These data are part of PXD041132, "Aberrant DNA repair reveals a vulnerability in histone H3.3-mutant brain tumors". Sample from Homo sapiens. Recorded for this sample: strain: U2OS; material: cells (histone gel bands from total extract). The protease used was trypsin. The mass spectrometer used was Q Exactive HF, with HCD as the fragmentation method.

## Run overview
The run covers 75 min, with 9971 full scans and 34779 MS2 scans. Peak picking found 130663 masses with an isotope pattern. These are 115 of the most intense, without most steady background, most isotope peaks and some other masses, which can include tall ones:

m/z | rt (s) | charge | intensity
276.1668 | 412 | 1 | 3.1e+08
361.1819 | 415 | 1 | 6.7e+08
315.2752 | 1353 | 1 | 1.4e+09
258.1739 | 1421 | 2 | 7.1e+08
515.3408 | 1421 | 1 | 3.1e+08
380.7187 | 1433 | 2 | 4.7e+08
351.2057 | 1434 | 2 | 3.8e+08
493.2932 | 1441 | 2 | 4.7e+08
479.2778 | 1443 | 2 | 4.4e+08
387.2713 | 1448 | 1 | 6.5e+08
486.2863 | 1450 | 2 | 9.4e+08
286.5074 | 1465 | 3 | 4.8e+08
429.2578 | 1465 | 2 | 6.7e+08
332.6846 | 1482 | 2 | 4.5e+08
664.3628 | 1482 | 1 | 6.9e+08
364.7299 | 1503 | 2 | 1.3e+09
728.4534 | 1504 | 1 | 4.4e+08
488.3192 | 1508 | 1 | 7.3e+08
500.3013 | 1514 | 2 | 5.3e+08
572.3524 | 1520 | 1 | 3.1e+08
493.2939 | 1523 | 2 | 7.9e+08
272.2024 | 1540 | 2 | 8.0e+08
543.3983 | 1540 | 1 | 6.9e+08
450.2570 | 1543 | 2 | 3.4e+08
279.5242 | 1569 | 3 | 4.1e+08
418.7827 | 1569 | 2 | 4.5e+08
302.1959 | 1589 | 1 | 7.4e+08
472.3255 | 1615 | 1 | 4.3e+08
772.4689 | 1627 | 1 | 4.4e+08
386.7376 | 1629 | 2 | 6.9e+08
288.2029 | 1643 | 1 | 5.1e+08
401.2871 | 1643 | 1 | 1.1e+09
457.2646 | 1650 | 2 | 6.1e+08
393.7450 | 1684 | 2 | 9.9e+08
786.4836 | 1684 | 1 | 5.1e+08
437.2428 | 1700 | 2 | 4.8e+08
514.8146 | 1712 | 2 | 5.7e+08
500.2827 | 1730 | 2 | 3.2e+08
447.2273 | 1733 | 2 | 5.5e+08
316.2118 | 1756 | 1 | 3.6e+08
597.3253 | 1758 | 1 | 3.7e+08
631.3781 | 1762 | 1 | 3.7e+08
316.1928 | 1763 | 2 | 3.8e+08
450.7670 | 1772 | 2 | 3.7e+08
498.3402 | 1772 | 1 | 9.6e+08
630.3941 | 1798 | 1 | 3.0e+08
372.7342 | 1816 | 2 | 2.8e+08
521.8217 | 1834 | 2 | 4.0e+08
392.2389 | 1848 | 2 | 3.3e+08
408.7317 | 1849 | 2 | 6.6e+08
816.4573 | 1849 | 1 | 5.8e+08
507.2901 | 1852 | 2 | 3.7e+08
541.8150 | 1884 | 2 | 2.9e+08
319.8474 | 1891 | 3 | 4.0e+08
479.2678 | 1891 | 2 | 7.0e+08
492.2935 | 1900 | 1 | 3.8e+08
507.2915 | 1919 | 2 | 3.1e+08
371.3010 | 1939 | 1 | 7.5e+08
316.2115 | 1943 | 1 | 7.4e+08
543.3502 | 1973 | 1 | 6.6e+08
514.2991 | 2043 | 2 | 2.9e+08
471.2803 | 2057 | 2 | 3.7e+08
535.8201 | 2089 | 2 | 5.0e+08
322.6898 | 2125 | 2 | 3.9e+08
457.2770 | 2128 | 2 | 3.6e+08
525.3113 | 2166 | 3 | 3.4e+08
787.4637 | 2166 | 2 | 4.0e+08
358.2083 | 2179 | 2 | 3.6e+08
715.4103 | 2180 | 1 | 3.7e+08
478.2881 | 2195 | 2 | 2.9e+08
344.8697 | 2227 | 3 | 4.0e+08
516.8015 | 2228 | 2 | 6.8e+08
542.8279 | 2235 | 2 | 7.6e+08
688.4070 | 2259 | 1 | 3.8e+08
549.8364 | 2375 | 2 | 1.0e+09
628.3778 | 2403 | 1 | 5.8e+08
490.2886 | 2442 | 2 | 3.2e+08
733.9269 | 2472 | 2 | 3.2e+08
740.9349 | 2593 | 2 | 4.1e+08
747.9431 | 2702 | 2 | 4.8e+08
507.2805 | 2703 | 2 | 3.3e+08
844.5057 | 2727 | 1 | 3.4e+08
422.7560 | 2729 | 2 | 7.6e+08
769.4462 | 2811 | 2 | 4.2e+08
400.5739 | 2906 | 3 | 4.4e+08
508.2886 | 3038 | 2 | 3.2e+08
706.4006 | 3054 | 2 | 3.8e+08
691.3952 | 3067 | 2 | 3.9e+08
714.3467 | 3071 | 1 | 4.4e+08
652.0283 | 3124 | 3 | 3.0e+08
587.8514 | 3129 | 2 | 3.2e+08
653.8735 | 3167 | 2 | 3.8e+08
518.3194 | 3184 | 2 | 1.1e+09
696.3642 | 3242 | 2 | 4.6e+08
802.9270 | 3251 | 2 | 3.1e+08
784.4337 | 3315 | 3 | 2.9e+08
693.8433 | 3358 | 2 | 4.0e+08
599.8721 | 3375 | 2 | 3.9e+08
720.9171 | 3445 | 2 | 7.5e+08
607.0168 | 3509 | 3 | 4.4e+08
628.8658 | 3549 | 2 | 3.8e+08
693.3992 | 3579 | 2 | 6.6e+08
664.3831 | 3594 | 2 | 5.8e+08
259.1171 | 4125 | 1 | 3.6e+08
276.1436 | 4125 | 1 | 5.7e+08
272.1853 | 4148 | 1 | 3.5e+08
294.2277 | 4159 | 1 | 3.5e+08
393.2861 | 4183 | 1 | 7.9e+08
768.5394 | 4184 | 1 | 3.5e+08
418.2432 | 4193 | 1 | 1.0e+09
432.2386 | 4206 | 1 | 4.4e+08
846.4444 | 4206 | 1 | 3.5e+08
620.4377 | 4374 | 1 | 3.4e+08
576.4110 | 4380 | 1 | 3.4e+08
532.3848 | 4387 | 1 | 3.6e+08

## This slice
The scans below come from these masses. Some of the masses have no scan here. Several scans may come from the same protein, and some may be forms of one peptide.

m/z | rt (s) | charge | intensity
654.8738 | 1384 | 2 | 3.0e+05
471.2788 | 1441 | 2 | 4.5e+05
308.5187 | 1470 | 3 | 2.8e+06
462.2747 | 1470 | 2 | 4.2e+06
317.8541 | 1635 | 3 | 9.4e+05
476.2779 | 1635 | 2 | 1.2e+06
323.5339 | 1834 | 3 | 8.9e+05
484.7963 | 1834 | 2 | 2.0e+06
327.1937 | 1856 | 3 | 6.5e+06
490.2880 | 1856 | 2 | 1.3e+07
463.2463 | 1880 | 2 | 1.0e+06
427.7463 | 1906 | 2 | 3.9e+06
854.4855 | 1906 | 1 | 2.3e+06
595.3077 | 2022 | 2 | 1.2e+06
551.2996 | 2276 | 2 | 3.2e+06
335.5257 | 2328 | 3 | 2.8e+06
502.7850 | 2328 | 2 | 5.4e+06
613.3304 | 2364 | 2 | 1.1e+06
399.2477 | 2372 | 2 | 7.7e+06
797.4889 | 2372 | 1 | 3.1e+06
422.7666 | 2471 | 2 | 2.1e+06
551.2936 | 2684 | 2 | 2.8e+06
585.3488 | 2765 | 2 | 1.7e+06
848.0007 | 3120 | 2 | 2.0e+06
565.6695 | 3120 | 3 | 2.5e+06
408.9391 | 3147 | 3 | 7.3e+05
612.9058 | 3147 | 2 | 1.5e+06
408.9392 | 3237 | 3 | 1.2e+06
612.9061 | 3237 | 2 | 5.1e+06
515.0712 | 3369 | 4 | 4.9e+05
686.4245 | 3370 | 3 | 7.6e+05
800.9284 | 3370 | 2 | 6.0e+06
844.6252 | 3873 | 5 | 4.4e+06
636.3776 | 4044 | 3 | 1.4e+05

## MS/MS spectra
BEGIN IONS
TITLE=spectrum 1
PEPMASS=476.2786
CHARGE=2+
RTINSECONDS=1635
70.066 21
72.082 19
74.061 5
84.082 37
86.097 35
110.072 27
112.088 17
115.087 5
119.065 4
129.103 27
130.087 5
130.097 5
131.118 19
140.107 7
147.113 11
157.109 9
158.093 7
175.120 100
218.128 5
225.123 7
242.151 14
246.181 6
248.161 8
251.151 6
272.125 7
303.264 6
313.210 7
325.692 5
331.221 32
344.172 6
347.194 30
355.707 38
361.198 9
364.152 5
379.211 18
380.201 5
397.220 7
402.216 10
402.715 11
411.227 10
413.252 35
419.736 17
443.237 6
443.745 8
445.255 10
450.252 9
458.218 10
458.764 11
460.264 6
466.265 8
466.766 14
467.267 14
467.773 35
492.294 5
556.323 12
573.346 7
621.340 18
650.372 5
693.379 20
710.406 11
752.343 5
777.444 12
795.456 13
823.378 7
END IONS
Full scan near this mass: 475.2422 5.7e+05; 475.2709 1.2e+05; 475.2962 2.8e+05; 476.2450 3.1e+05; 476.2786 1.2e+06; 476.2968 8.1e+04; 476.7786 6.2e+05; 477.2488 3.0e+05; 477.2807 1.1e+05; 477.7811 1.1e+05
Proposed peptides:
1) LQHLERR (confident)
Source protein: Testis-specific Y-encoded-like protein 5 (TSPYL5, Q86VY4)
Assigned peaks: L/I immonium (86.097) | H immonium (110.072) | R-NH3 immonium (112.088) | y1-H2O (157.109) | y1-NH3 (158.093) | y1 (175.120) | b2-NH3 (225.123) | b2 (242.151) | int HL (251.151) | y2-H2O (313.210) | y2 (331.221) | y5-NH3++ (347.194) | y5++ (355.707) | b3-H2O (361.198) | b3 (379.211) | y6-NH3++ (411.227) | y6++ (419.736) | y3-NH3 (443.237) | y3 (460.264) | precursor-H2O++ (467.267) | precursor-NH3++ (467.773) | b4 (492.294) | y4-NH3 (556.323) | y4 (573.346) | b5 (621.340) | y5-NH3 (693.379) | y5 (710.406) | b6 (777.444)

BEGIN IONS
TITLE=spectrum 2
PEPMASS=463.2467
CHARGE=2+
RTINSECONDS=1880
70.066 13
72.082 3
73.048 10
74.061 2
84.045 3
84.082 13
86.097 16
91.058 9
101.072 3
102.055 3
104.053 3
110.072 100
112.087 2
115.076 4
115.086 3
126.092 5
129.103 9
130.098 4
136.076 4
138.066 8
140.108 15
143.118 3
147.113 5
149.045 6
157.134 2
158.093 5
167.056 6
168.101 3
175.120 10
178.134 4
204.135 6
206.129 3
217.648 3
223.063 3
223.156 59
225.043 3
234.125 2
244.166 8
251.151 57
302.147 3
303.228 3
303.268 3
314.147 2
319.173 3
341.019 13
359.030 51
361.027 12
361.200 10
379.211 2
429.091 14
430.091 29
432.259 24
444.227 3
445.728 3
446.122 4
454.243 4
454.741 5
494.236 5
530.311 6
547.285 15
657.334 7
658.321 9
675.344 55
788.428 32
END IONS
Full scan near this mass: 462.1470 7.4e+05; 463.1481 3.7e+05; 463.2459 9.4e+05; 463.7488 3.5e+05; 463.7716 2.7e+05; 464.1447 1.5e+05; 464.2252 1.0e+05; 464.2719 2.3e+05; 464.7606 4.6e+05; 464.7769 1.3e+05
Proposed peptides:
1) HLQDLSGR (confident)
Source protein: Alpha-2-macroglobulin receptor-associated protein (LRPAP1, P30533)
Assigned peaks: Q-NH3 immonium (84.045) | L/I immonium (86.097) | Q immonium (101.072) | H immonium (110.072) | R-NH3 immonium (112.087) | y1-NH3 (158.093) | y1 (175.120) | a2 (223.156) | b2 (251.151) | y3-NH3 (302.147) | y3 (319.173) | b3-H2O (361.200) | b3 (379.211) | y4 (432.259) | precursor-H2O++ (454.243) | b4 (494.236) | y5 (547.285) | y6-H2O (657.334) | y6-NH3 (658.321) | y6 (675.344) | y7 (788.428)

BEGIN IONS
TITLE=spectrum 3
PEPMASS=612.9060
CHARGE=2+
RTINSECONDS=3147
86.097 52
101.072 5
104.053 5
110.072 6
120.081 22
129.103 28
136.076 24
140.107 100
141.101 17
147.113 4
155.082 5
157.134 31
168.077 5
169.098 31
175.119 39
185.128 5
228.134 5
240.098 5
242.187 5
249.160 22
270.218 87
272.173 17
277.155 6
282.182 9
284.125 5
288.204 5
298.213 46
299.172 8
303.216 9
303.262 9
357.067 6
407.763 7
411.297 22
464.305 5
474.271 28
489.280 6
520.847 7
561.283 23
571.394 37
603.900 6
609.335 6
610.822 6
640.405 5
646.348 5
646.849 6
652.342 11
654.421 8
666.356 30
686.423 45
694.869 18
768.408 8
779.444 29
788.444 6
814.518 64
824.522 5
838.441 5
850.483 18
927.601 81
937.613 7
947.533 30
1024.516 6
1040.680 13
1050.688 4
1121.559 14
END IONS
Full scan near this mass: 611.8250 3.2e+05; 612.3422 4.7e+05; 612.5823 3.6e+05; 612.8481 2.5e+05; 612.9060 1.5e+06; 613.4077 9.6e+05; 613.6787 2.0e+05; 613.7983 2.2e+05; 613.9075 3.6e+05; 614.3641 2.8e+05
Proposed peptides:
1) K(+56.03)LIKDGLIIR (fairly confident)
Source protein: Large ribosomal subunit protein eL19 (RPL19, P84098)
Assigned peaks: L/I immonium (86.097) | a1 (157.134) | y1 (175.119) | int IK (242.187) | a2 (270.218) | y2 (288.204) | b2 (298.213) | y7++ (407.763) | b3 (411.297) | y8++ (464.305) | y9++ (520.847) | y5 (571.394) | precursor-H2O++ (603.900) | b5 (654.421) | y6 (686.423) | y7 (814.518) | b7 (824.522) | y8 (927.601) | b8 (937.613) | y9 (1040.680) | b9 (1050.688)

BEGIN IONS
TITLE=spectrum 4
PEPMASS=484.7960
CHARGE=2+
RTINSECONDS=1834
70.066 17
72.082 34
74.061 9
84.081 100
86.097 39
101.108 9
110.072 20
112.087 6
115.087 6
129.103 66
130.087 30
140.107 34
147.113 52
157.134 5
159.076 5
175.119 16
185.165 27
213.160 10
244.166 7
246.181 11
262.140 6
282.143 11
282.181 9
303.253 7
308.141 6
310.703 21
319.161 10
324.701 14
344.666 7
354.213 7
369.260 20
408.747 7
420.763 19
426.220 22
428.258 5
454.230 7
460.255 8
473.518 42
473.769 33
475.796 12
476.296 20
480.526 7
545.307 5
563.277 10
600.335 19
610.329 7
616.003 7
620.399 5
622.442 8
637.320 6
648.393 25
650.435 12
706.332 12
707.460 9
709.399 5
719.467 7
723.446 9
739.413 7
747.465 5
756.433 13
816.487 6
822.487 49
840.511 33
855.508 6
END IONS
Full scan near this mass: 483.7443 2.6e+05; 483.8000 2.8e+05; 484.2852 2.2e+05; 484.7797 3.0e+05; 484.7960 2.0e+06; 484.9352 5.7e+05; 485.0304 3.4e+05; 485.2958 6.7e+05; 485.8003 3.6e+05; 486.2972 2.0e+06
Proposed peptides:
1) LVRPK(+56.03)GDK (fairly confident)
Source protein: Serpin H1 (SERPINH1, P50454)
Assigned peaks: P immonium (70.066) | V immonium (72.082) | K-NH3 immonium (84.081) | L/I immonium (86.097) | K immonium (101.108) | R-NH3 immonium (112.087) | y1-H2O (129.103) | y1-NH3 (130.087) | y1 (147.113) | a2 (185.165) | b2 (213.160) | y2 (262.140) | y3 (319.161) | b3 (369.260) | y7++ (428.258) | int PK(+56.03)GD (454.230) | precursor-H2O++ (475.796) | y5 (600.335) | a5 (622.442) | b5 (650.435) | b6 (707.460) | y6-NH3 (739.413) | y6 (756.433) | b7 (822.487) | y7 (855.508)

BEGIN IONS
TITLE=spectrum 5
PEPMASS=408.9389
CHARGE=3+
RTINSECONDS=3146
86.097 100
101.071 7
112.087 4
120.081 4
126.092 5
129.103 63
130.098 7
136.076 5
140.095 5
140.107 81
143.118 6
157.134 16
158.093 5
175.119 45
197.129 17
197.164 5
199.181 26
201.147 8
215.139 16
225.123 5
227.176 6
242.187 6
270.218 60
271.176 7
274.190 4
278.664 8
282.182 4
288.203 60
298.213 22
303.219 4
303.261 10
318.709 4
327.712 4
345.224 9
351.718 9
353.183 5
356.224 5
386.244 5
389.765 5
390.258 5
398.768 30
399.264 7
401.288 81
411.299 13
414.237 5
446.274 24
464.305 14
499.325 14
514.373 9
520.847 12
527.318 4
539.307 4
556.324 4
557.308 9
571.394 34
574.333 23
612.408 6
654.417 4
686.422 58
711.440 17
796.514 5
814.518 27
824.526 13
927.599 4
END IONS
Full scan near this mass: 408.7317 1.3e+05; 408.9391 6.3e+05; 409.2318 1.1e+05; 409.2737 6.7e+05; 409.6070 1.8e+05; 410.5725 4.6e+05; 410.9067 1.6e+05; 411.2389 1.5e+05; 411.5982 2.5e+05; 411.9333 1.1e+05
Same neutral mass as scan 3, in a different charge state and at about the same time. Shared peaks include that scan's y1, y2, y5, y6, y7, y8, y8++ and y9++.
Proposed peptides:
1) K(+56.03)LIKDGLIIR (fairly confident)
2) (+56.03)-KLIKDGLIIR (doubtful)
The site of the modification is ambiguous.
Source protein: Large ribosomal subunit protein eL19 (RPL19, P84098)
Assigned peaks, assuming the first: L/I immonium (86.097) | R-NH3 immonium (112.087) | a1 (157.134) | y1-NH3 (158.093) | y1 (175.119) | int LI-CO (199.181) | y3++ (201.147) | int LI (227.176) | int IK (242.187) | a2 (270.218) | y2-NH3 (271.176) | y2 (288.203) | b2 (298.213) | b5-H2O++ (318.709) | b5++ (327.712) | b6++ (356.224) | y3 (401.288) | b3 (411.299) | int IKDG (414.237) | y8++ (464.305) | y4 (514.373) | y9++ (520.847) | y5 (571.394) | b5 (654.417) | y6 (686.422) | b6 (711.440) | y7 (814.518) | b7 (824.526) | y8 (927.599)

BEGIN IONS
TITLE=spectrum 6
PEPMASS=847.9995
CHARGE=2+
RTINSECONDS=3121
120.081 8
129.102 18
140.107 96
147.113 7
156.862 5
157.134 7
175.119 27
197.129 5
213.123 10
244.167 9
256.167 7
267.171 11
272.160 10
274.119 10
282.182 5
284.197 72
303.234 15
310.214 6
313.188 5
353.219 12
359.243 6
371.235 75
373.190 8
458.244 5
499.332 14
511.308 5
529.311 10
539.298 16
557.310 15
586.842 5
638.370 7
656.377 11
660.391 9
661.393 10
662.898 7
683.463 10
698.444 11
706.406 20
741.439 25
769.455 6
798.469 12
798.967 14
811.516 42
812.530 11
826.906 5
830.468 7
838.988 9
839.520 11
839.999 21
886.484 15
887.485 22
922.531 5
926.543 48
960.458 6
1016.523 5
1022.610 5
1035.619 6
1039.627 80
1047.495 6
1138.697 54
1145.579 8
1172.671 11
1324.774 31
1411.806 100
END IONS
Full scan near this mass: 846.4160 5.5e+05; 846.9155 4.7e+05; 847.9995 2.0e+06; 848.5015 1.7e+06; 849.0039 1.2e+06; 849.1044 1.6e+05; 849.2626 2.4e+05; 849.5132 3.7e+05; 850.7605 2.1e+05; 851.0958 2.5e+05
Proposed peptides:
1) VK(+56.03)SWVIDQK(+56.03)KPVR (fairly confident)
Source protein: Obg-like ATPase 1 (OLA1, Q9NTK5)
Assigned peaks: y1 (175.119) | int PV (197.129) | int K(+56.03)S-CO (244.167) | b2-NH3 (267.171) | int K(+56.03)S (272.160) | int SW (274.119) | b2 (284.197) | int QK(+56.03) (313.188) | b3-H2O (353.219) | int SWV (373.190) | int K(+56.03)SW (458.244) | y4 (499.332) | y8-H2O++ (511.308) | a4 (529.311) | b4-H2O (539.298) | b4 (557.310) | b5-H2O (638.370) | b5 (656.377) | y10++ (662.898) | y5 (683.463) | y11++ (706.406) | b6 (769.455) | y12++ (798.469) | y12++ M+1 (798.967) | y6 (811.516) | precursor-H2O++ (838.988) | y7 (926.543) | y8-NH3 (1022.610) | y8 (1039.627) | y9 (1138.697) | b10 (1324.774) | y11 (1411.806)

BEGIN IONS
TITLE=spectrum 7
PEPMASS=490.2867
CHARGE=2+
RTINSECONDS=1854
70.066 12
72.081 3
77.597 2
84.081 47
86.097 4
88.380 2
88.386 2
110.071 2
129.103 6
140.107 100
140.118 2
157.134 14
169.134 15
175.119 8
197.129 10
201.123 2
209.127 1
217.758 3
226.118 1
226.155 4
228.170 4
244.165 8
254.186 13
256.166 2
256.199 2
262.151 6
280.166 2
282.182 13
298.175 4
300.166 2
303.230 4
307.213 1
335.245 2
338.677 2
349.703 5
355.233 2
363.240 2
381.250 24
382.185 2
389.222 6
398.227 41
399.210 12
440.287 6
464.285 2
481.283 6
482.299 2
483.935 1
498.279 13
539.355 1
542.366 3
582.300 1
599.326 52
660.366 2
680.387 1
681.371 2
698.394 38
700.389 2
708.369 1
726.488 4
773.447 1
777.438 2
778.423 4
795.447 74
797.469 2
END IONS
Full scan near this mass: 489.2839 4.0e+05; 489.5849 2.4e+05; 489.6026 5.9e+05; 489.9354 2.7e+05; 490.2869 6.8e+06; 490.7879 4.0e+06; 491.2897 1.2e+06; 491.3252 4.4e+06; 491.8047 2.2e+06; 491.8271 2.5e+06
Proposed peptides:
1) K(+56.03)PVTVHSR (fairly confident)
Source protein: Large ribosomal subunit protein eL19 (RPL19, P84098)
Assigned peaks: P immonium (70.066) | V immonium (72.081) | H immonium (110.071) | a1 (157.134) | int PV-CO (169.134) | y1 (175.119) | int PV (197.129) | int VT (201.123) | a2 (254.186) | y2 (262.151) | int PVT-H2O (280.166) | b2 (282.182) | int PVT (298.175) | y5++ (300.166) | y6++ (349.703) | b3-H2O (363.240) | b3 (381.250) | y3-NH3 (382.185) | y7-H2O++ (389.222) | y7++ (398.227) | y3 (399.210) | b4-H2O (464.285) | precursor-H2O++ (481.283) | b4 (482.299) | y4 (498.279) | y5-NH3 (582.300) | y5 (599.326) | y6-H2O (680.387) | y6-NH3 (681.371) | y6 (698.394) | y7-H2O (777.438) | y7-NH3 (778.423) | y7 (795.447)

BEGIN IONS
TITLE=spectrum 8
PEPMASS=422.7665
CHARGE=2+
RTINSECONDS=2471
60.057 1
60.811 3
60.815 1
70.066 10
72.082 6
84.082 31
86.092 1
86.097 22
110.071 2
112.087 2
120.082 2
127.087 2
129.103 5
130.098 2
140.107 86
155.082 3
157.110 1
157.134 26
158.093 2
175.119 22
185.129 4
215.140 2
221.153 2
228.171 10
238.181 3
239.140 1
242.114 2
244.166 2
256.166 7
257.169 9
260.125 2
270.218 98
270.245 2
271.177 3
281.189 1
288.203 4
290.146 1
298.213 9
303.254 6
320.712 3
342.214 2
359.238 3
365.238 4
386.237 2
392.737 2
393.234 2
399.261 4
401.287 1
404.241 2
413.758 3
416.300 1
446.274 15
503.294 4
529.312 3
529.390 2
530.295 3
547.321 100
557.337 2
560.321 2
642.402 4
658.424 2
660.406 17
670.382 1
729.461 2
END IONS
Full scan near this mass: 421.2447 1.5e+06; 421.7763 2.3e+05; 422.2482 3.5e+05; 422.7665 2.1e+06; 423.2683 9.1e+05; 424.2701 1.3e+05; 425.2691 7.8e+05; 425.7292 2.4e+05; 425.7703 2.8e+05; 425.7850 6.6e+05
Proposed peptides:
1) K(+56.03)ITSALR (leaning)
2) (+56.03)-KITSALR (doubtful)
The site of the modification is ambiguous.
Source protein: Signal recognition particle subunit SRP54 (SRP54, P61011)
Assigned peaks, assuming the first: L/I immonium (86.097) | R-NH3 immonium (112.087) | y1-H2O (157.110) | a1 (157.134) | y1-NH3 (158.093) | y1 (175.119) | int AL (185.129) | int IT (215.140) | int TSA-H2O (242.114) | int TSA (260.125) | a2 (270.218) | y2-NH3 (271.177) | b2-NH3 (281.189) | y2 (288.203) | b2 (298.213) | y3-NH3 (342.214) | y3 (359.238) | b3 (399.261) | precursor-H2O++ (413.758) | y4 (446.274) | y5-H2O (529.312) | y5-NH3 (530.295) | y5 (547.321) | b5 (557.337) | y6-H2O (642.402) | y6 (660.406)

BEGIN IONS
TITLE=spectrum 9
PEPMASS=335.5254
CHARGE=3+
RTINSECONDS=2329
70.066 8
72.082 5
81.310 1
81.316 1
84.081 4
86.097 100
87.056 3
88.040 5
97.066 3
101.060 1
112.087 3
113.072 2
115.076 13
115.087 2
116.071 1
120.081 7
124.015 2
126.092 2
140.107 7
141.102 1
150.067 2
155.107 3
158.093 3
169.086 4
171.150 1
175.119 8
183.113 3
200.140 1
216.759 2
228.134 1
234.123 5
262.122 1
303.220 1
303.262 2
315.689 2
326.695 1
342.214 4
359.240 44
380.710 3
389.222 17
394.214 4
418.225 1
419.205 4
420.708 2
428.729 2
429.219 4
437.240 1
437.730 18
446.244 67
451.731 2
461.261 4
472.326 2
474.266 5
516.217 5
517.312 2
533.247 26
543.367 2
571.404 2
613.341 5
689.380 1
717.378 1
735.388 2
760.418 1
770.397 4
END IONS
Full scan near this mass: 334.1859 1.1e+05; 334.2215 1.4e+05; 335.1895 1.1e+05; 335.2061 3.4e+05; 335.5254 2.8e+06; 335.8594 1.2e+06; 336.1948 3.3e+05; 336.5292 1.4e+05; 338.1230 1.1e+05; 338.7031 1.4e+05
Proposed peptides:
1) INFRDK(+56.03)R (fairly confident)
Source protein: Serpin H1 (SERPINH1, P50454)
Assigned peaks: L/I immonium (86.097) | N immonium (87.056) | D immonium (88.040) | R-NH3 immonium (112.087) | F immonium (120.081) | y1-NH3 (158.093) | y1 (175.119) | a2 (200.140) | b2 (228.134) | y4++ (315.689) | y2-NH3 (342.214) | y2 (359.240) | y5-NH3++ (380.710) | y5++ (389.222) | int FRD (419.205) | y6-H2O++ (437.240) | y6-NH3++ (437.730) | y6++ (446.244) | y3 (474.266) | int NFRD (533.247) | y4-NH3 (613.341) | y5-NH3 (760.418)

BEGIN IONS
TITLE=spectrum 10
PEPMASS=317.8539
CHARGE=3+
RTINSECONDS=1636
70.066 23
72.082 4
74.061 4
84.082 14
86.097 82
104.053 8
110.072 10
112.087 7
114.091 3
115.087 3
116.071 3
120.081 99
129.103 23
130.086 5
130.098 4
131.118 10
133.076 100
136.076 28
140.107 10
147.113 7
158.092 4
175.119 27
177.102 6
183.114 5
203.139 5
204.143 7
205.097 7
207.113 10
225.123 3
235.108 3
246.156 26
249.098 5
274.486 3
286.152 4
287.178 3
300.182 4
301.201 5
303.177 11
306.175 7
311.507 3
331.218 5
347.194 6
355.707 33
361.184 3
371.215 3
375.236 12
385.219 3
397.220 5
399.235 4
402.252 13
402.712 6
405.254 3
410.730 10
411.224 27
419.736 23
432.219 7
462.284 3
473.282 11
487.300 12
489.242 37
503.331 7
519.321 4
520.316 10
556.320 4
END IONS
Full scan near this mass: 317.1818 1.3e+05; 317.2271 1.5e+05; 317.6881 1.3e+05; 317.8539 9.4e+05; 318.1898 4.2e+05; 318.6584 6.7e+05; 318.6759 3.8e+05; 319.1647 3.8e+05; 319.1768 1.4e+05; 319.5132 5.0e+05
Same neutral mass as scan 1, at another charge and at about the same time. Recurring here: scan 1's y1, y2, y5++ and y6++.
Proposed peptides:
1) LQHLERR (confident)
Source protein: Testis-specific Y-encoded-like protein 5 (TSPYL5, Q86VY4)
Assigned peaks: L/I immonium (86.097) | H immonium (110.072) | R-NH3 immonium (112.087) | y1-NH3 (158.092) | y1 (175.119) | b2-NH3 (225.123) | y4++ (287.178) | y2 (331.218) | y5-NH3++ (347.194) | y5++ (355.707) | int LER (399.235) | y6-H2O++ (410.730) | y6-NH3++ (411.224) | y6++ (419.736) | y4-NH3 (556.320)

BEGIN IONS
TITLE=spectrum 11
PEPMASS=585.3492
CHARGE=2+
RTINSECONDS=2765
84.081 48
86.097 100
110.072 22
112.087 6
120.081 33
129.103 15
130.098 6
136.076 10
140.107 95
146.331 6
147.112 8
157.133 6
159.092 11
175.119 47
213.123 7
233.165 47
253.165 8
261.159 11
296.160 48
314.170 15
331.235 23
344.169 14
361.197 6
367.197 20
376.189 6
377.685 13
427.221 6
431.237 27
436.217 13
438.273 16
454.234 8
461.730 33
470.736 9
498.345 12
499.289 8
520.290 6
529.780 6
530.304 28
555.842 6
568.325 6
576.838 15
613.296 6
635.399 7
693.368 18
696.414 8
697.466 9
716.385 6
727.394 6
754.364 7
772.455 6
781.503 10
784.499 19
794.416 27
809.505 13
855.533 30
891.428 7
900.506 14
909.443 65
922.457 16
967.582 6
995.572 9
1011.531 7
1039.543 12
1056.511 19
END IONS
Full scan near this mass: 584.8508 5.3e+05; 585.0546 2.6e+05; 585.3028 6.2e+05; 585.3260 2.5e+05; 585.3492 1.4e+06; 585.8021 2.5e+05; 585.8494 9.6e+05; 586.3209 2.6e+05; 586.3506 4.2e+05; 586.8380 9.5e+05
Proposed peptides:
1) LRK(+56.03)QNIWR (leaning)
Source protein: Large ribosomal subunit protein mL54 (MRPL54, Q6P161), if the peptide is right
Assigned peaks: L/I immonium (86.097) | R-NH3 immonium (112.087) | W immonium (159.092) | y1 (175.119) | b2-NH3 (253.165) | y2-NH3 (344.169) | y2 (361.197) | y7-NH3++ (520.290) | precursor-NH3++ (576.838) | b5 (696.414) | y5 (716.385) | a6 (781.503) | b6 (809.505) | y6 (900.506) | a7 (967.582) | b7 (995.572)

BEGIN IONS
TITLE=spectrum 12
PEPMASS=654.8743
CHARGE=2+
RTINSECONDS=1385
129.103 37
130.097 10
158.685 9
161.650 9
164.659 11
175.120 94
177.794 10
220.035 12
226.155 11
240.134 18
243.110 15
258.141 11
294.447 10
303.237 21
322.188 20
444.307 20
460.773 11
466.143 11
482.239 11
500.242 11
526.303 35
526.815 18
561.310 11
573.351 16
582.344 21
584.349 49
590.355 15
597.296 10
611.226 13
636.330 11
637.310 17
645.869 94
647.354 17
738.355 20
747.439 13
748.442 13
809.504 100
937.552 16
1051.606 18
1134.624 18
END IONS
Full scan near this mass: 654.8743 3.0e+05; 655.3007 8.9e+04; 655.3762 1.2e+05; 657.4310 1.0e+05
Proposed peptides:
1) EKNQPKPSPKR (confident)
Source protein: Alpha-2-macroglobulin receptor-associated protein (LRPAP1, P30533)
Assigned peaks: y1 (175.120) | int PK (226.155) | b2-H2O (240.134) | int NQ (243.110) | b2 (258.141) | y8-NH3++ (460.773) | b4-H2O (482.239) | b4 (500.242) | y9++ (526.303) | y5 (584.349) | y10++ (590.355) | b5 (597.296) | precursor-H2O++ (645.869) | y7 (809.504) | y8 (937.552) | y9 (1051.606) | b10 (1134.624)

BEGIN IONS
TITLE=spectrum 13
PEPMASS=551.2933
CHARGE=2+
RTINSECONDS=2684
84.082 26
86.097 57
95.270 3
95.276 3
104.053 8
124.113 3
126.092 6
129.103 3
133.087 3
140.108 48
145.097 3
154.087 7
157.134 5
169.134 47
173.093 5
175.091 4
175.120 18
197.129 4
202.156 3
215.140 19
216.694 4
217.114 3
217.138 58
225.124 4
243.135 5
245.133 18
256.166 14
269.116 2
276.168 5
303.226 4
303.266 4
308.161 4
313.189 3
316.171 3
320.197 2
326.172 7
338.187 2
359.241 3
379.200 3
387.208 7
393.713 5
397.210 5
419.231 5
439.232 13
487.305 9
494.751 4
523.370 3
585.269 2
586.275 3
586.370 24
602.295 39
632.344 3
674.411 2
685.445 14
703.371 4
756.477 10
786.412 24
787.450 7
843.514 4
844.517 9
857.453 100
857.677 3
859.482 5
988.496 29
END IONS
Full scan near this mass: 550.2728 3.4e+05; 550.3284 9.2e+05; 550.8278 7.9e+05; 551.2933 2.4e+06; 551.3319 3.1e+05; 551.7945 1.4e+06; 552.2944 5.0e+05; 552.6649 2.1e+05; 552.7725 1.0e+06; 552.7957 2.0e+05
Proposed peptides:
1) IMAK(+56.03)YYTR (fairly confident)
Source protein: 26S proteasome non-ATPase regulatory subunit 12 (PSMD12, O00232)
Assigned peaks: L/I immonium (86.097) | M immonium (104.053) | y1 (175.120) | a2 (217.138) | b2 (245.133) | int AK(+56.03) (256.166) | y2 (276.168) | b3 (316.171) | int MAK(+56.03) (387.208) | y5++ (393.713) | int AK(+56.03)Y (419.231) | y3 (439.232) | y7++ (494.751) | y4-NH3 (585.269) | y4 (602.295) | y5 (786.412) | y6 (857.453) | y7 (988.496)

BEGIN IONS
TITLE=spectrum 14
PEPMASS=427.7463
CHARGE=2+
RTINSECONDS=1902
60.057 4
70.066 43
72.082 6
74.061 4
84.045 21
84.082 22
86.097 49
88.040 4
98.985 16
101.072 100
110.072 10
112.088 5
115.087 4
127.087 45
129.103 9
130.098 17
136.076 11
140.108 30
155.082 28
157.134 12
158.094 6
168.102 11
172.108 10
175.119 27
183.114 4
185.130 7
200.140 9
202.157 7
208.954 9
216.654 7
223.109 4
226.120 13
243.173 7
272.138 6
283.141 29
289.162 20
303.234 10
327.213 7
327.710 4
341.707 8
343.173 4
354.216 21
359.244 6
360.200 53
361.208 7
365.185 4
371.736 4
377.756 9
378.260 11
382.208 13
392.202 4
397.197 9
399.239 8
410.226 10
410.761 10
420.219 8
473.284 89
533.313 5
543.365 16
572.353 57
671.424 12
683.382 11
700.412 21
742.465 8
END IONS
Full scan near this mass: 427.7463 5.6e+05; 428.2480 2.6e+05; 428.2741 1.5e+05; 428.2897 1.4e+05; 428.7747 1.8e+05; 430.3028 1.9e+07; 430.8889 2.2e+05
Proposed peptides:
1) GPQVIAGGR (confident)
Source protein: Testis-specific Y-encoded-like protein 5 (TSPYL5, Q86VY4)
Assigned peaks: P immonium (70.066) | V immonium (72.082) | Q-NH3 immonium (84.045) | L/I immonium (86.097) | Q immonium (101.072) | R-NH3 immonium (112.088) | a2 (127.087) | b2 (155.082) | int IA-CO (157.134) | y1-NH3 (158.094) | y1 (175.119) | int IA (185.130) | int PQ (226.120) | y3-NH3 (272.138) | b3 (283.141) | y3 (289.162) | y4-NH3 (343.173) | a4 (354.216) | y4 (360.200) | b4-NH3 (365.185) | b4 (382.208) | y8++ (399.239) | y5 (473.284) | y6 (572.353) | y7-NH3 (683.382) | y7 (700.412)

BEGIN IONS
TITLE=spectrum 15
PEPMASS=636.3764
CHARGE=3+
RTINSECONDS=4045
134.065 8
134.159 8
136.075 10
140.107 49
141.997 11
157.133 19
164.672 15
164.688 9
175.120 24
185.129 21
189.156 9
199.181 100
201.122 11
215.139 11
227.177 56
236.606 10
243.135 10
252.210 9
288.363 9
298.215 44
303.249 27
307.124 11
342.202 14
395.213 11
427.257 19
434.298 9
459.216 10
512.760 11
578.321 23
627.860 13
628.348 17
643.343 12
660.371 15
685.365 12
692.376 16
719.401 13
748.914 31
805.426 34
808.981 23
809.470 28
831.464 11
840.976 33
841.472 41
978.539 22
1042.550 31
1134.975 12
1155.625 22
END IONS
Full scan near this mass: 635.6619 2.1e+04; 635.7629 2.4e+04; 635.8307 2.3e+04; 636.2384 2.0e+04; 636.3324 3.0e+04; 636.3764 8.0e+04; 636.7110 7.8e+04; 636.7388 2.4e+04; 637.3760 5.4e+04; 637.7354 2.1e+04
Proposed peptides:
1) LIALLEVLSQK(+56.03)K(+56.03)M(+15.99)HR (leaning)
Source protein: Filamin-A (FLNA, P21333), if the peptide is right
Assigned peaks: int IA-CO (157.133) | y1 (175.120) | int IA (185.129) | a2 (199.181) | int LS (201.122) | int LE-CO (215.139) | b2 (227.177) | int LE (243.135) | b3 (298.215) | int LEV (342.202) | y3-CH4SO (395.213) | int ALLE (427.257) | y3 (459.216) | y8++ (578.321) | y9++ (627.860) | y4 (643.343) | y10++ (692.376) | y11++ (748.914) | y13-CH4SO++ (808.981) | y13++ (840.976) | y13++ M+1 (841.472) | y7 (1042.550) | y8 (1155.625)

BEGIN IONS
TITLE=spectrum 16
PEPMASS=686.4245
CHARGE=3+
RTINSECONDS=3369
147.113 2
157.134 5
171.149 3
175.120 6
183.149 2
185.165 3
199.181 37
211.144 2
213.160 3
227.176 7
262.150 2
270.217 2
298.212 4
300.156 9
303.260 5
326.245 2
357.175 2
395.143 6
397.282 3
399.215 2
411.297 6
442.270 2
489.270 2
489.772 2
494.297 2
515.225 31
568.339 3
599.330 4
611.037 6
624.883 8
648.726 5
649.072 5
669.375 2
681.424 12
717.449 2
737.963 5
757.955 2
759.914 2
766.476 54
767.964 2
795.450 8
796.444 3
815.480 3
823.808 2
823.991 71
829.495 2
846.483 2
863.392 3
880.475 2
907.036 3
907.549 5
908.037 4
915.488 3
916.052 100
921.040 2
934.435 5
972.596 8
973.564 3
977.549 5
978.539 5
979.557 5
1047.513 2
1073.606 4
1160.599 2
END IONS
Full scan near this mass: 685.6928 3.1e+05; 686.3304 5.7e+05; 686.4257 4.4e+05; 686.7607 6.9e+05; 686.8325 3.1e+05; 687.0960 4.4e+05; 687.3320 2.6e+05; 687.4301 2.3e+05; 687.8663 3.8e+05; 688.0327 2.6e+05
Compared with scan 7, the neutral mass is about 1077.69 Da heavier. The peaks in common include that scan's y1, y2, y3, y5 and y7.
Proposed peptides:
1) LIK(+56.03)DGLIIRK(+56.03)PVTVHSR (fairly confident)
Source protein: Large ribosomal subunit protein eL19 (RPL19, P84098)
Assigned peaks: y1 (175.120) | a2 (199.181) | b2 (227.176) | y2 (262.150) | int IK(+56.03)-CO (270.217) | int IK(+56.03) (298.212) | int K(+56.03)D (300.156) | int K(+56.03)DG (357.175) | int GLII (397.282) | y3 (399.215) | b3 (411.297) | y9++ (568.339) | y5 (599.330) | y15+++ (611.037) | y10++ (624.883) | y11++ (681.424) | y12++ (737.963) | y13-NH3++ (757.955) | y13++ (766.476) | y7 (795.450) | y14-NH3++ (815.480) | y14++ (823.991) | y15-H2O++ (907.036) | y15-NH3++ (907.549) | y15++ (916.052) | y16++ (972.596)

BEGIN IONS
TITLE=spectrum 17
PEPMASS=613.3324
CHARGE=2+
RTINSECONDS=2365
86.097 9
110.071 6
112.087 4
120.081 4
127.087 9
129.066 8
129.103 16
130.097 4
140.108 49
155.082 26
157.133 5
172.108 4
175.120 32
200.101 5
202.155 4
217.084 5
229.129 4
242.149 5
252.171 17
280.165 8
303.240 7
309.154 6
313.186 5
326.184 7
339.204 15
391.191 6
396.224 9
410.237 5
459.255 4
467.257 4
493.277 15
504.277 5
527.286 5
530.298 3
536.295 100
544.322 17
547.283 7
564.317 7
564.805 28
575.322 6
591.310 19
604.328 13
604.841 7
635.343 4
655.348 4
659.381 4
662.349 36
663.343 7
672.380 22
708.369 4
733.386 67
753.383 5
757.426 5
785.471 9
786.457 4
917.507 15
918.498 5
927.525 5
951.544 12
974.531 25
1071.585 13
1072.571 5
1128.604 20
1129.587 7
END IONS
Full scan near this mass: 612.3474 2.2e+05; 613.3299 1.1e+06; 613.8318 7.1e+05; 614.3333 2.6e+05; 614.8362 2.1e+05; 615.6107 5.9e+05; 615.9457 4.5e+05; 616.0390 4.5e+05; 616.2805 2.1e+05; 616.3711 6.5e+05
Proposed peptides:
1) PGPGK(+56.03)AASLSER (fairly confident)
Source protein: Testis-specific Y-encoded-like protein 5 (TSPYL5, Q86VY4)
Assigned peaks: L/I immonium (86.097) | R-NH3 immonium (112.087) | a2 (127.087) | b2 (155.082) | y1 (175.120) | int SE (217.084) | int GK(+56.03) (242.149) | b4 (309.154) | int GK(+56.03)A (313.186) | int PGK(+56.03) (339.204) | y3 (391.191) | int GPGK(+56.03) (396.224) | y8++ (459.255) | b5 (493.277) | y4 (504.277) | y10-H2O++ (527.286) | y10++ (536.295) | b6-NH3 (547.283) | b6 (564.317) | y11++ (564.805) | y5 (591.310) | precursor-H2O++ (604.328) | y6 (662.349) | y7 (733.386) | y8 (917.507) | y9 (974.531) | y10 (1071.585) | y11 (1128.604)

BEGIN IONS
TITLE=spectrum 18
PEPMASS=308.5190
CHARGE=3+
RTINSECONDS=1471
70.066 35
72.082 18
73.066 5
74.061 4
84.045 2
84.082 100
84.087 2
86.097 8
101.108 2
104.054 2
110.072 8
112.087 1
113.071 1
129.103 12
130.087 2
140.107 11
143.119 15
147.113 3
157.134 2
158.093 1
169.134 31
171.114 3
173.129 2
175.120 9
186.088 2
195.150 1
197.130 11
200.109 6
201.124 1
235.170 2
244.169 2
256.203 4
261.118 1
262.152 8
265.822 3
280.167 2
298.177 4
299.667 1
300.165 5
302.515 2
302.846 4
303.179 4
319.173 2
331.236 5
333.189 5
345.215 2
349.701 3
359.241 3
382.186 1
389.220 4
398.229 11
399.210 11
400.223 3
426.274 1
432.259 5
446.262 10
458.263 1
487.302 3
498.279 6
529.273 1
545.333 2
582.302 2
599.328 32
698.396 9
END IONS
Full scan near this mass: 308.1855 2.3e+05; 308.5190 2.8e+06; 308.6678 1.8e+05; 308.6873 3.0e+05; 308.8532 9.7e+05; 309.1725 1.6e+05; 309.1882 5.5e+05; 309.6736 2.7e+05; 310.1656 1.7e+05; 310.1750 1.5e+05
Against scan 7, the neutral mass is about 56.02 Da lighter. The peaks in common include scan 7's y2, y3, y4, y5, y5++, y6, y6++ and y7++. Moved by the same mass: that scan's b4 to 426.274.
Proposed peptides:
1) KPVTVHSR (confident)
Source protein: Large ribosomal subunit protein eL19 (RPL19, P84098)
Assigned peaks: P immonium (70.066) | V immonium (72.082) | T immonium (74.061) | K-NH3 immonium (84.082) | a1 (101.108) | H immonium (110.072) | R-NH3 immonium (112.087) | y1-NH3 (158.093) | y1 (175.120) | y3++ (200.109) | y2 (262.152) | y7+++ (265.822) | int PVT-H2O (280.167) | int PVT (298.177) | y5++ (300.165) | precursor-H2O+++ (302.515) | precursor-NH3+++ (302.846) | precursor-NH3+++ M+1 (303.179) | y6++ (349.701) | y3-NH3 (382.186) | y7-H2O++ (389.220) | y7++ (398.229) | y3 (399.210) | b4 (426.274) | y4 (498.279) | y5-NH3 (582.302) | y5 (599.328) | y6 (698.396)

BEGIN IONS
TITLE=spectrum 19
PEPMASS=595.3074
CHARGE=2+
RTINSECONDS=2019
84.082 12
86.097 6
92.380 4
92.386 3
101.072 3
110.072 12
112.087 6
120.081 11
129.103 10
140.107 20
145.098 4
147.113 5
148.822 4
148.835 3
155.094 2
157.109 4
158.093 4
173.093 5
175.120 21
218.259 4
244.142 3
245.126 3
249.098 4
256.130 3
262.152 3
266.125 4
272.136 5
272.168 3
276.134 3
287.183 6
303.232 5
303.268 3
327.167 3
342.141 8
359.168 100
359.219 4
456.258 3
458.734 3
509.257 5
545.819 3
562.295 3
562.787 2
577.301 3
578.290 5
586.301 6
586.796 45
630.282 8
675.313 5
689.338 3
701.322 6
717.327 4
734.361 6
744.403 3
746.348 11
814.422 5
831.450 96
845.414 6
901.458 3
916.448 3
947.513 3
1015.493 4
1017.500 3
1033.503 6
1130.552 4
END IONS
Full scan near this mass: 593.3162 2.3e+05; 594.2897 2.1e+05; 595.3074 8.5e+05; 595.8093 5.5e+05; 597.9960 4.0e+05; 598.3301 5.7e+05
Proposed peptides:
1) RSDPNFK(+56.03)NR (fairly confident)
Source protein: Mitochondrial import receptor subunit TOM20 homolog (TOMM20, Q15388)
Assigned peaks: R-NH3 immonium (112.087) | F immonium (120.081) | y1-H2O (157.109) | y1-NH3 (158.093) | y1 (175.120) | b2 (244.142) | y2-NH3 (272.136) | b3-NH3 (342.141) | b3 (359.168) | y3-NH3 (456.258) | precursor-H2O++ (586.301) | precursor-NH3++ (586.796) | a6 (689.338) | b6 (717.327) | y6-NH3 (814.422) | y6 (831.450) | b7 (901.458) | b8 (1015.493) | y8 (1033.503)

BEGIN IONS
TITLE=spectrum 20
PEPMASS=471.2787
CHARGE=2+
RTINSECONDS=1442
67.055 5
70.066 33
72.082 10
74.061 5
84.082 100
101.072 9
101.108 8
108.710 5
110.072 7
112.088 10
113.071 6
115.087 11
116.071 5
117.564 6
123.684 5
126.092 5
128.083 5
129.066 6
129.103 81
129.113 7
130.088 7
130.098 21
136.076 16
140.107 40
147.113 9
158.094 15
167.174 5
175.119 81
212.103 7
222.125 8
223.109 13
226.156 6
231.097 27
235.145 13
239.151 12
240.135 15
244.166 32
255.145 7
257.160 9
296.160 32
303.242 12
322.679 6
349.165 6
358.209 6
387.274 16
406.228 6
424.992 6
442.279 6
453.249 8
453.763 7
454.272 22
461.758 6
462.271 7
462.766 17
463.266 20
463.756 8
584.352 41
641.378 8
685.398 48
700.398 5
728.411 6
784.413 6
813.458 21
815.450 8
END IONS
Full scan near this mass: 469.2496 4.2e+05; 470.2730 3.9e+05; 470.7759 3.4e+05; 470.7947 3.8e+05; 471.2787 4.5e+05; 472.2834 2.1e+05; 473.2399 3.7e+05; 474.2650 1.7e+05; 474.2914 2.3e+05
Proposed peptides:
1) KQTPK(+56.03)QR (fairly confident)
Source protein: Filamin-A (FLNA, P21333) (or a close relative)
Assigned peaks: P immonium (70.066) | T immonium (74.061) | K-NH3 immonium (84.082) | Q immonium (101.072) | a1 (101.108) | R-NH3 immonium (112.088) | R immonium (129.113) | y1-NH3 (158.094) | y1 (175.119) | b2-H2O (239.151) | b2-NH3 (240.135) | b2 (257.160) | b3 (358.209) | precursor-H2O++ (462.271) | precursor-NH3++ (462.766) | y4 (584.352) | y5 (685.398) | y6 (813.458)

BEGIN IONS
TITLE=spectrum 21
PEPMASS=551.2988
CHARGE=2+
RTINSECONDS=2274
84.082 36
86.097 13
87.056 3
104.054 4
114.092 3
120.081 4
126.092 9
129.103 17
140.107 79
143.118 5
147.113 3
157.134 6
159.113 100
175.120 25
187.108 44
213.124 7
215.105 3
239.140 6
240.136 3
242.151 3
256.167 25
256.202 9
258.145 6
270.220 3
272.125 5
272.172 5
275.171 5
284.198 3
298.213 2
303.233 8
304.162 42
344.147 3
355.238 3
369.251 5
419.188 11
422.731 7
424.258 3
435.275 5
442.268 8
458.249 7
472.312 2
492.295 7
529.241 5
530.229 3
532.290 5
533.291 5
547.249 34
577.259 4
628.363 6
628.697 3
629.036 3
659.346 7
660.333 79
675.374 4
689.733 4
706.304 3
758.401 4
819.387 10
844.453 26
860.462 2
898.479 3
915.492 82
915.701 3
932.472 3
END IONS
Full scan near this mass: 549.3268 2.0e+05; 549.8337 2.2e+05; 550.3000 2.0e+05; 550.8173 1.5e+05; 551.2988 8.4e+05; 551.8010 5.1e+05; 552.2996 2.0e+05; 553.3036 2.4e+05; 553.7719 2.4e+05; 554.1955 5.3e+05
Proposed peptides:
1) KALELDQER (tentative)
Assigned peaks: K-NH3 immonium (84.082) | L/I immonium (86.097) | y1 (175.120) | b4-NH3++ (213.124) | y2 (304.162) | b4-H2O (424.258) | b4 (442.268) | y4-H2O (529.241) | y4 (547.249) | y5 (660.333)

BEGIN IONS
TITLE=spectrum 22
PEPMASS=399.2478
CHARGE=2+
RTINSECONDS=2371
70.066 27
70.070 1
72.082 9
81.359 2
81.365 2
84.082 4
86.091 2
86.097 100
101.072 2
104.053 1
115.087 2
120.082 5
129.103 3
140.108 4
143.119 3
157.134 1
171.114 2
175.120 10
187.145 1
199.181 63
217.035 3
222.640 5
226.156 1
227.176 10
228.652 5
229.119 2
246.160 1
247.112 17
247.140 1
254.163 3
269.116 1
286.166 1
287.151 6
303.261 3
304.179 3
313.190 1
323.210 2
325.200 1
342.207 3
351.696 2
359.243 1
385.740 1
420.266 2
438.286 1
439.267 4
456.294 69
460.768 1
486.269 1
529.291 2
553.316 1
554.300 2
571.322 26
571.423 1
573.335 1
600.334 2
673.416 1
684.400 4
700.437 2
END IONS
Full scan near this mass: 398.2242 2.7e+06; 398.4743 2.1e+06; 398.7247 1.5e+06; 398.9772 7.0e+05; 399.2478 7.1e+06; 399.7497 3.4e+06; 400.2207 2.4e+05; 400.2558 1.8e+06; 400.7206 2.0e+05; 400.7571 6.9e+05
Proposed peptides:
1) IIDPLAR (confident)
Source protein: Inactive rhomboid protein 1 (RHBDF1, Q96CC6)
Assigned peaks: P immonium (70.066) | L/I immonium (86.097) | y1 (175.120) | a2 (199.181) | b2 (227.176) | y4++ (228.652) | int ID (229.119) | y2 (246.160) | y5++ (286.166) | b3 (342.207) | y3 (359.243) | y4-H2O (438.286) | y4-NH3 (439.267) | y4 (456.294) | y5-H2O (553.316) | y5-NH3 (554.300) | y5 (571.322) | y6 (684.400)

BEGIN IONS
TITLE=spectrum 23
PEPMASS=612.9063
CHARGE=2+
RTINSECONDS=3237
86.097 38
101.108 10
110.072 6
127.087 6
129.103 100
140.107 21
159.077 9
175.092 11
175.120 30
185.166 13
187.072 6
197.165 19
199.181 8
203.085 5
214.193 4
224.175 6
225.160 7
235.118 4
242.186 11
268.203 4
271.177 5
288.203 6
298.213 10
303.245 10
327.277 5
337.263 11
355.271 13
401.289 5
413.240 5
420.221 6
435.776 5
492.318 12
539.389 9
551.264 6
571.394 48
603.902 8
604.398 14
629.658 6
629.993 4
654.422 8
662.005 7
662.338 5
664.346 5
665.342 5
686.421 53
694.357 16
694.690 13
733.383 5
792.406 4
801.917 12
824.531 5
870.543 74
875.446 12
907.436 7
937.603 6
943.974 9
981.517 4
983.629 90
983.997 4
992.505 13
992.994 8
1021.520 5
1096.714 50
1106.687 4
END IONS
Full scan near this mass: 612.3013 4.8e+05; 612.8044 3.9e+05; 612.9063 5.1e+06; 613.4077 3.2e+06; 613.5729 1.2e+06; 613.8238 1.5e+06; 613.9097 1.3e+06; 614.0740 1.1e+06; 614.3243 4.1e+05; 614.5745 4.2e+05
The same precursor as scan 3. A modification may sit on another residue here, which would move the fragments between the two sites. The peaks in common include that scan's b5, b7, b8, y1, y2, y5 and y6.
Proposed peptides:
1) KLIK(+56.03)DGLIIR (fairly confident)
Source protein: Large ribosomal subunit protein eL19 (RPL19, P84098)
Assigned peaks: L/I immonium (86.097) | a1 (101.108) | y1 (175.120) | a2 (214.193) | b2-H2O (224.175) | b2-NH3 (225.160) | b2 (242.186) | y2-NH3 (271.177) | y2 (288.203) | int IK(+56.03) (298.213) | a3 (327.277) | b3-H2O (337.263) | b3 (355.271) | y3 (401.289) | int IK(+56.03)D (413.240) | y7++ (435.776) | y8++ (492.318) | b4 (539.389) | y5 (571.394) | precursor-H2O++ (603.902) | precursor-NH3++ (604.398) | b5 (654.422) | y6 (686.421) | b7 (824.531) | y7 (870.543) | b8 (937.603) | y8 (983.629) | y9 (1096.714)

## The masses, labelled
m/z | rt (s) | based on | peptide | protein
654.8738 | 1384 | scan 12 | EKNQPKPSPKR | LRPAP1
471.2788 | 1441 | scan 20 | KQTPK(+56.03)QR | FLNA (or a close relative)
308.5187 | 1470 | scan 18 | KPVTVHSR | RPL19
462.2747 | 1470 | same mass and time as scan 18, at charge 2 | KPVTVHSR | RPL19
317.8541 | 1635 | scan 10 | LQHLERR | TSPYL5
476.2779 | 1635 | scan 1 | LQHLERR | TSPYL5
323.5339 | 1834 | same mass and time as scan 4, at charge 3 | LVRPK(+56.03)GDK | SERPINH1
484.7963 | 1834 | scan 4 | LVRPK(+56.03)GDK | SERPINH1
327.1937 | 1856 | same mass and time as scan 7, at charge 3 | K(+56.03)PVTVHSR | RPL19
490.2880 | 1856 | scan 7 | K(+56.03)PVTVHSR | RPL19
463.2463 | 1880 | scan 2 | HLQDLSGR | LRPAP1
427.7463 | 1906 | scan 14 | GPQVIAGGR | TSPYL5
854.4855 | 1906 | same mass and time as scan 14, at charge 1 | GPQVIAGGR | TSPYL5
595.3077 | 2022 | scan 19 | RSDPNFK(+56.03)NR | TOMM20
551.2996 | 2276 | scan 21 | KALELDQER (uncertain) | -
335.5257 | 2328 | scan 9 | INFRDK(+56.03)R | SERPINH1
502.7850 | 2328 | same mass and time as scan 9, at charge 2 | INFRDK(+56.03)R | SERPINH1
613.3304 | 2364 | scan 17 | PGPGK(+56.03)AASLSER | TSPYL5
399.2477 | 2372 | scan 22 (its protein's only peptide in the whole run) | IIDPLAR | RHBDF1 (rests on one peptide)
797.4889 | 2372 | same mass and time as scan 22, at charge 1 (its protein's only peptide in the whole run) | IIDPLAR | RHBDF1 (rests on one peptide)
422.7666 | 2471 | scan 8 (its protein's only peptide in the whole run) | K(+56.03)ITSALR (site uncertain) | SRP54 (rests on one peptide)
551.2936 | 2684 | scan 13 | IMAK(+56.03)YYTR | PSMD12
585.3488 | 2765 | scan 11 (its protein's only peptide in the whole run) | LRK(+56.03)QNIWR (uncertain) | MRPL54, if the peptide is right (rests on one peptide)
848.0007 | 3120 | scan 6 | VK(+56.03)SWVIDQK(+56.03)KPVR | OLA1
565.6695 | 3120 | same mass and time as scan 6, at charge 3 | VK(+56.03)SWVIDQK(+56.03)KPVR | OLA1
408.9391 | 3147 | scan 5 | K(+56.03)LIKDGLIIR (site uncertain) | RPL19
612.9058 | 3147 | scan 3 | K(+56.03)LIKDGLIIR | RPL19
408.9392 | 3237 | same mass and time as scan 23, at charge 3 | KLIK(+56.03)DGLIIR | RPL19
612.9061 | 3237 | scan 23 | KLIK(+56.03)DGLIIR | RPL19
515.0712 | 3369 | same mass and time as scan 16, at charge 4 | LIK(+56.03)DGLIIRK(+56.03)PVTVHSR | RPL19
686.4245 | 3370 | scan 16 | LIK(+56.03)DGLIIRK(+56.03)PVTVHSR | RPL19
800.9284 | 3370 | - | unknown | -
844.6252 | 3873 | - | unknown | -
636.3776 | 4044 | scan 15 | LIALLEVLSQK(+56.03)K(+56.03)M(+15.99)HR (uncertain) | FLNA, if the peptide is right

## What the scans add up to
- Scans 1, 10, 14 and 17: 3 peptides of Testis-specific Y-encoded-like protein 5 (TSPYL5, Q86VY4). These scans cover residues 104-115, 159-167 and 235-241 of its 417 residues.
- Scans 2 and 12: 2 peptides of Alpha-2-macroglobulin receptor-associated protein (LRPAP1, P30533). These scans cover residues 38-48 and 341-348 of its 357 residues.
- Scans 3, 5, 7, 16, 18 and 23: 3 peptides of Large ribosomal subunit protein eL19 (RPL19, P84098). These scans cover residues 43-60 of its 196 residues.
- Scans 4 and 9: 2 peptides of Serpin H1 (SERPINH1, P50454). These scans cover residues 161-167 and 406-413 of its 418 residues.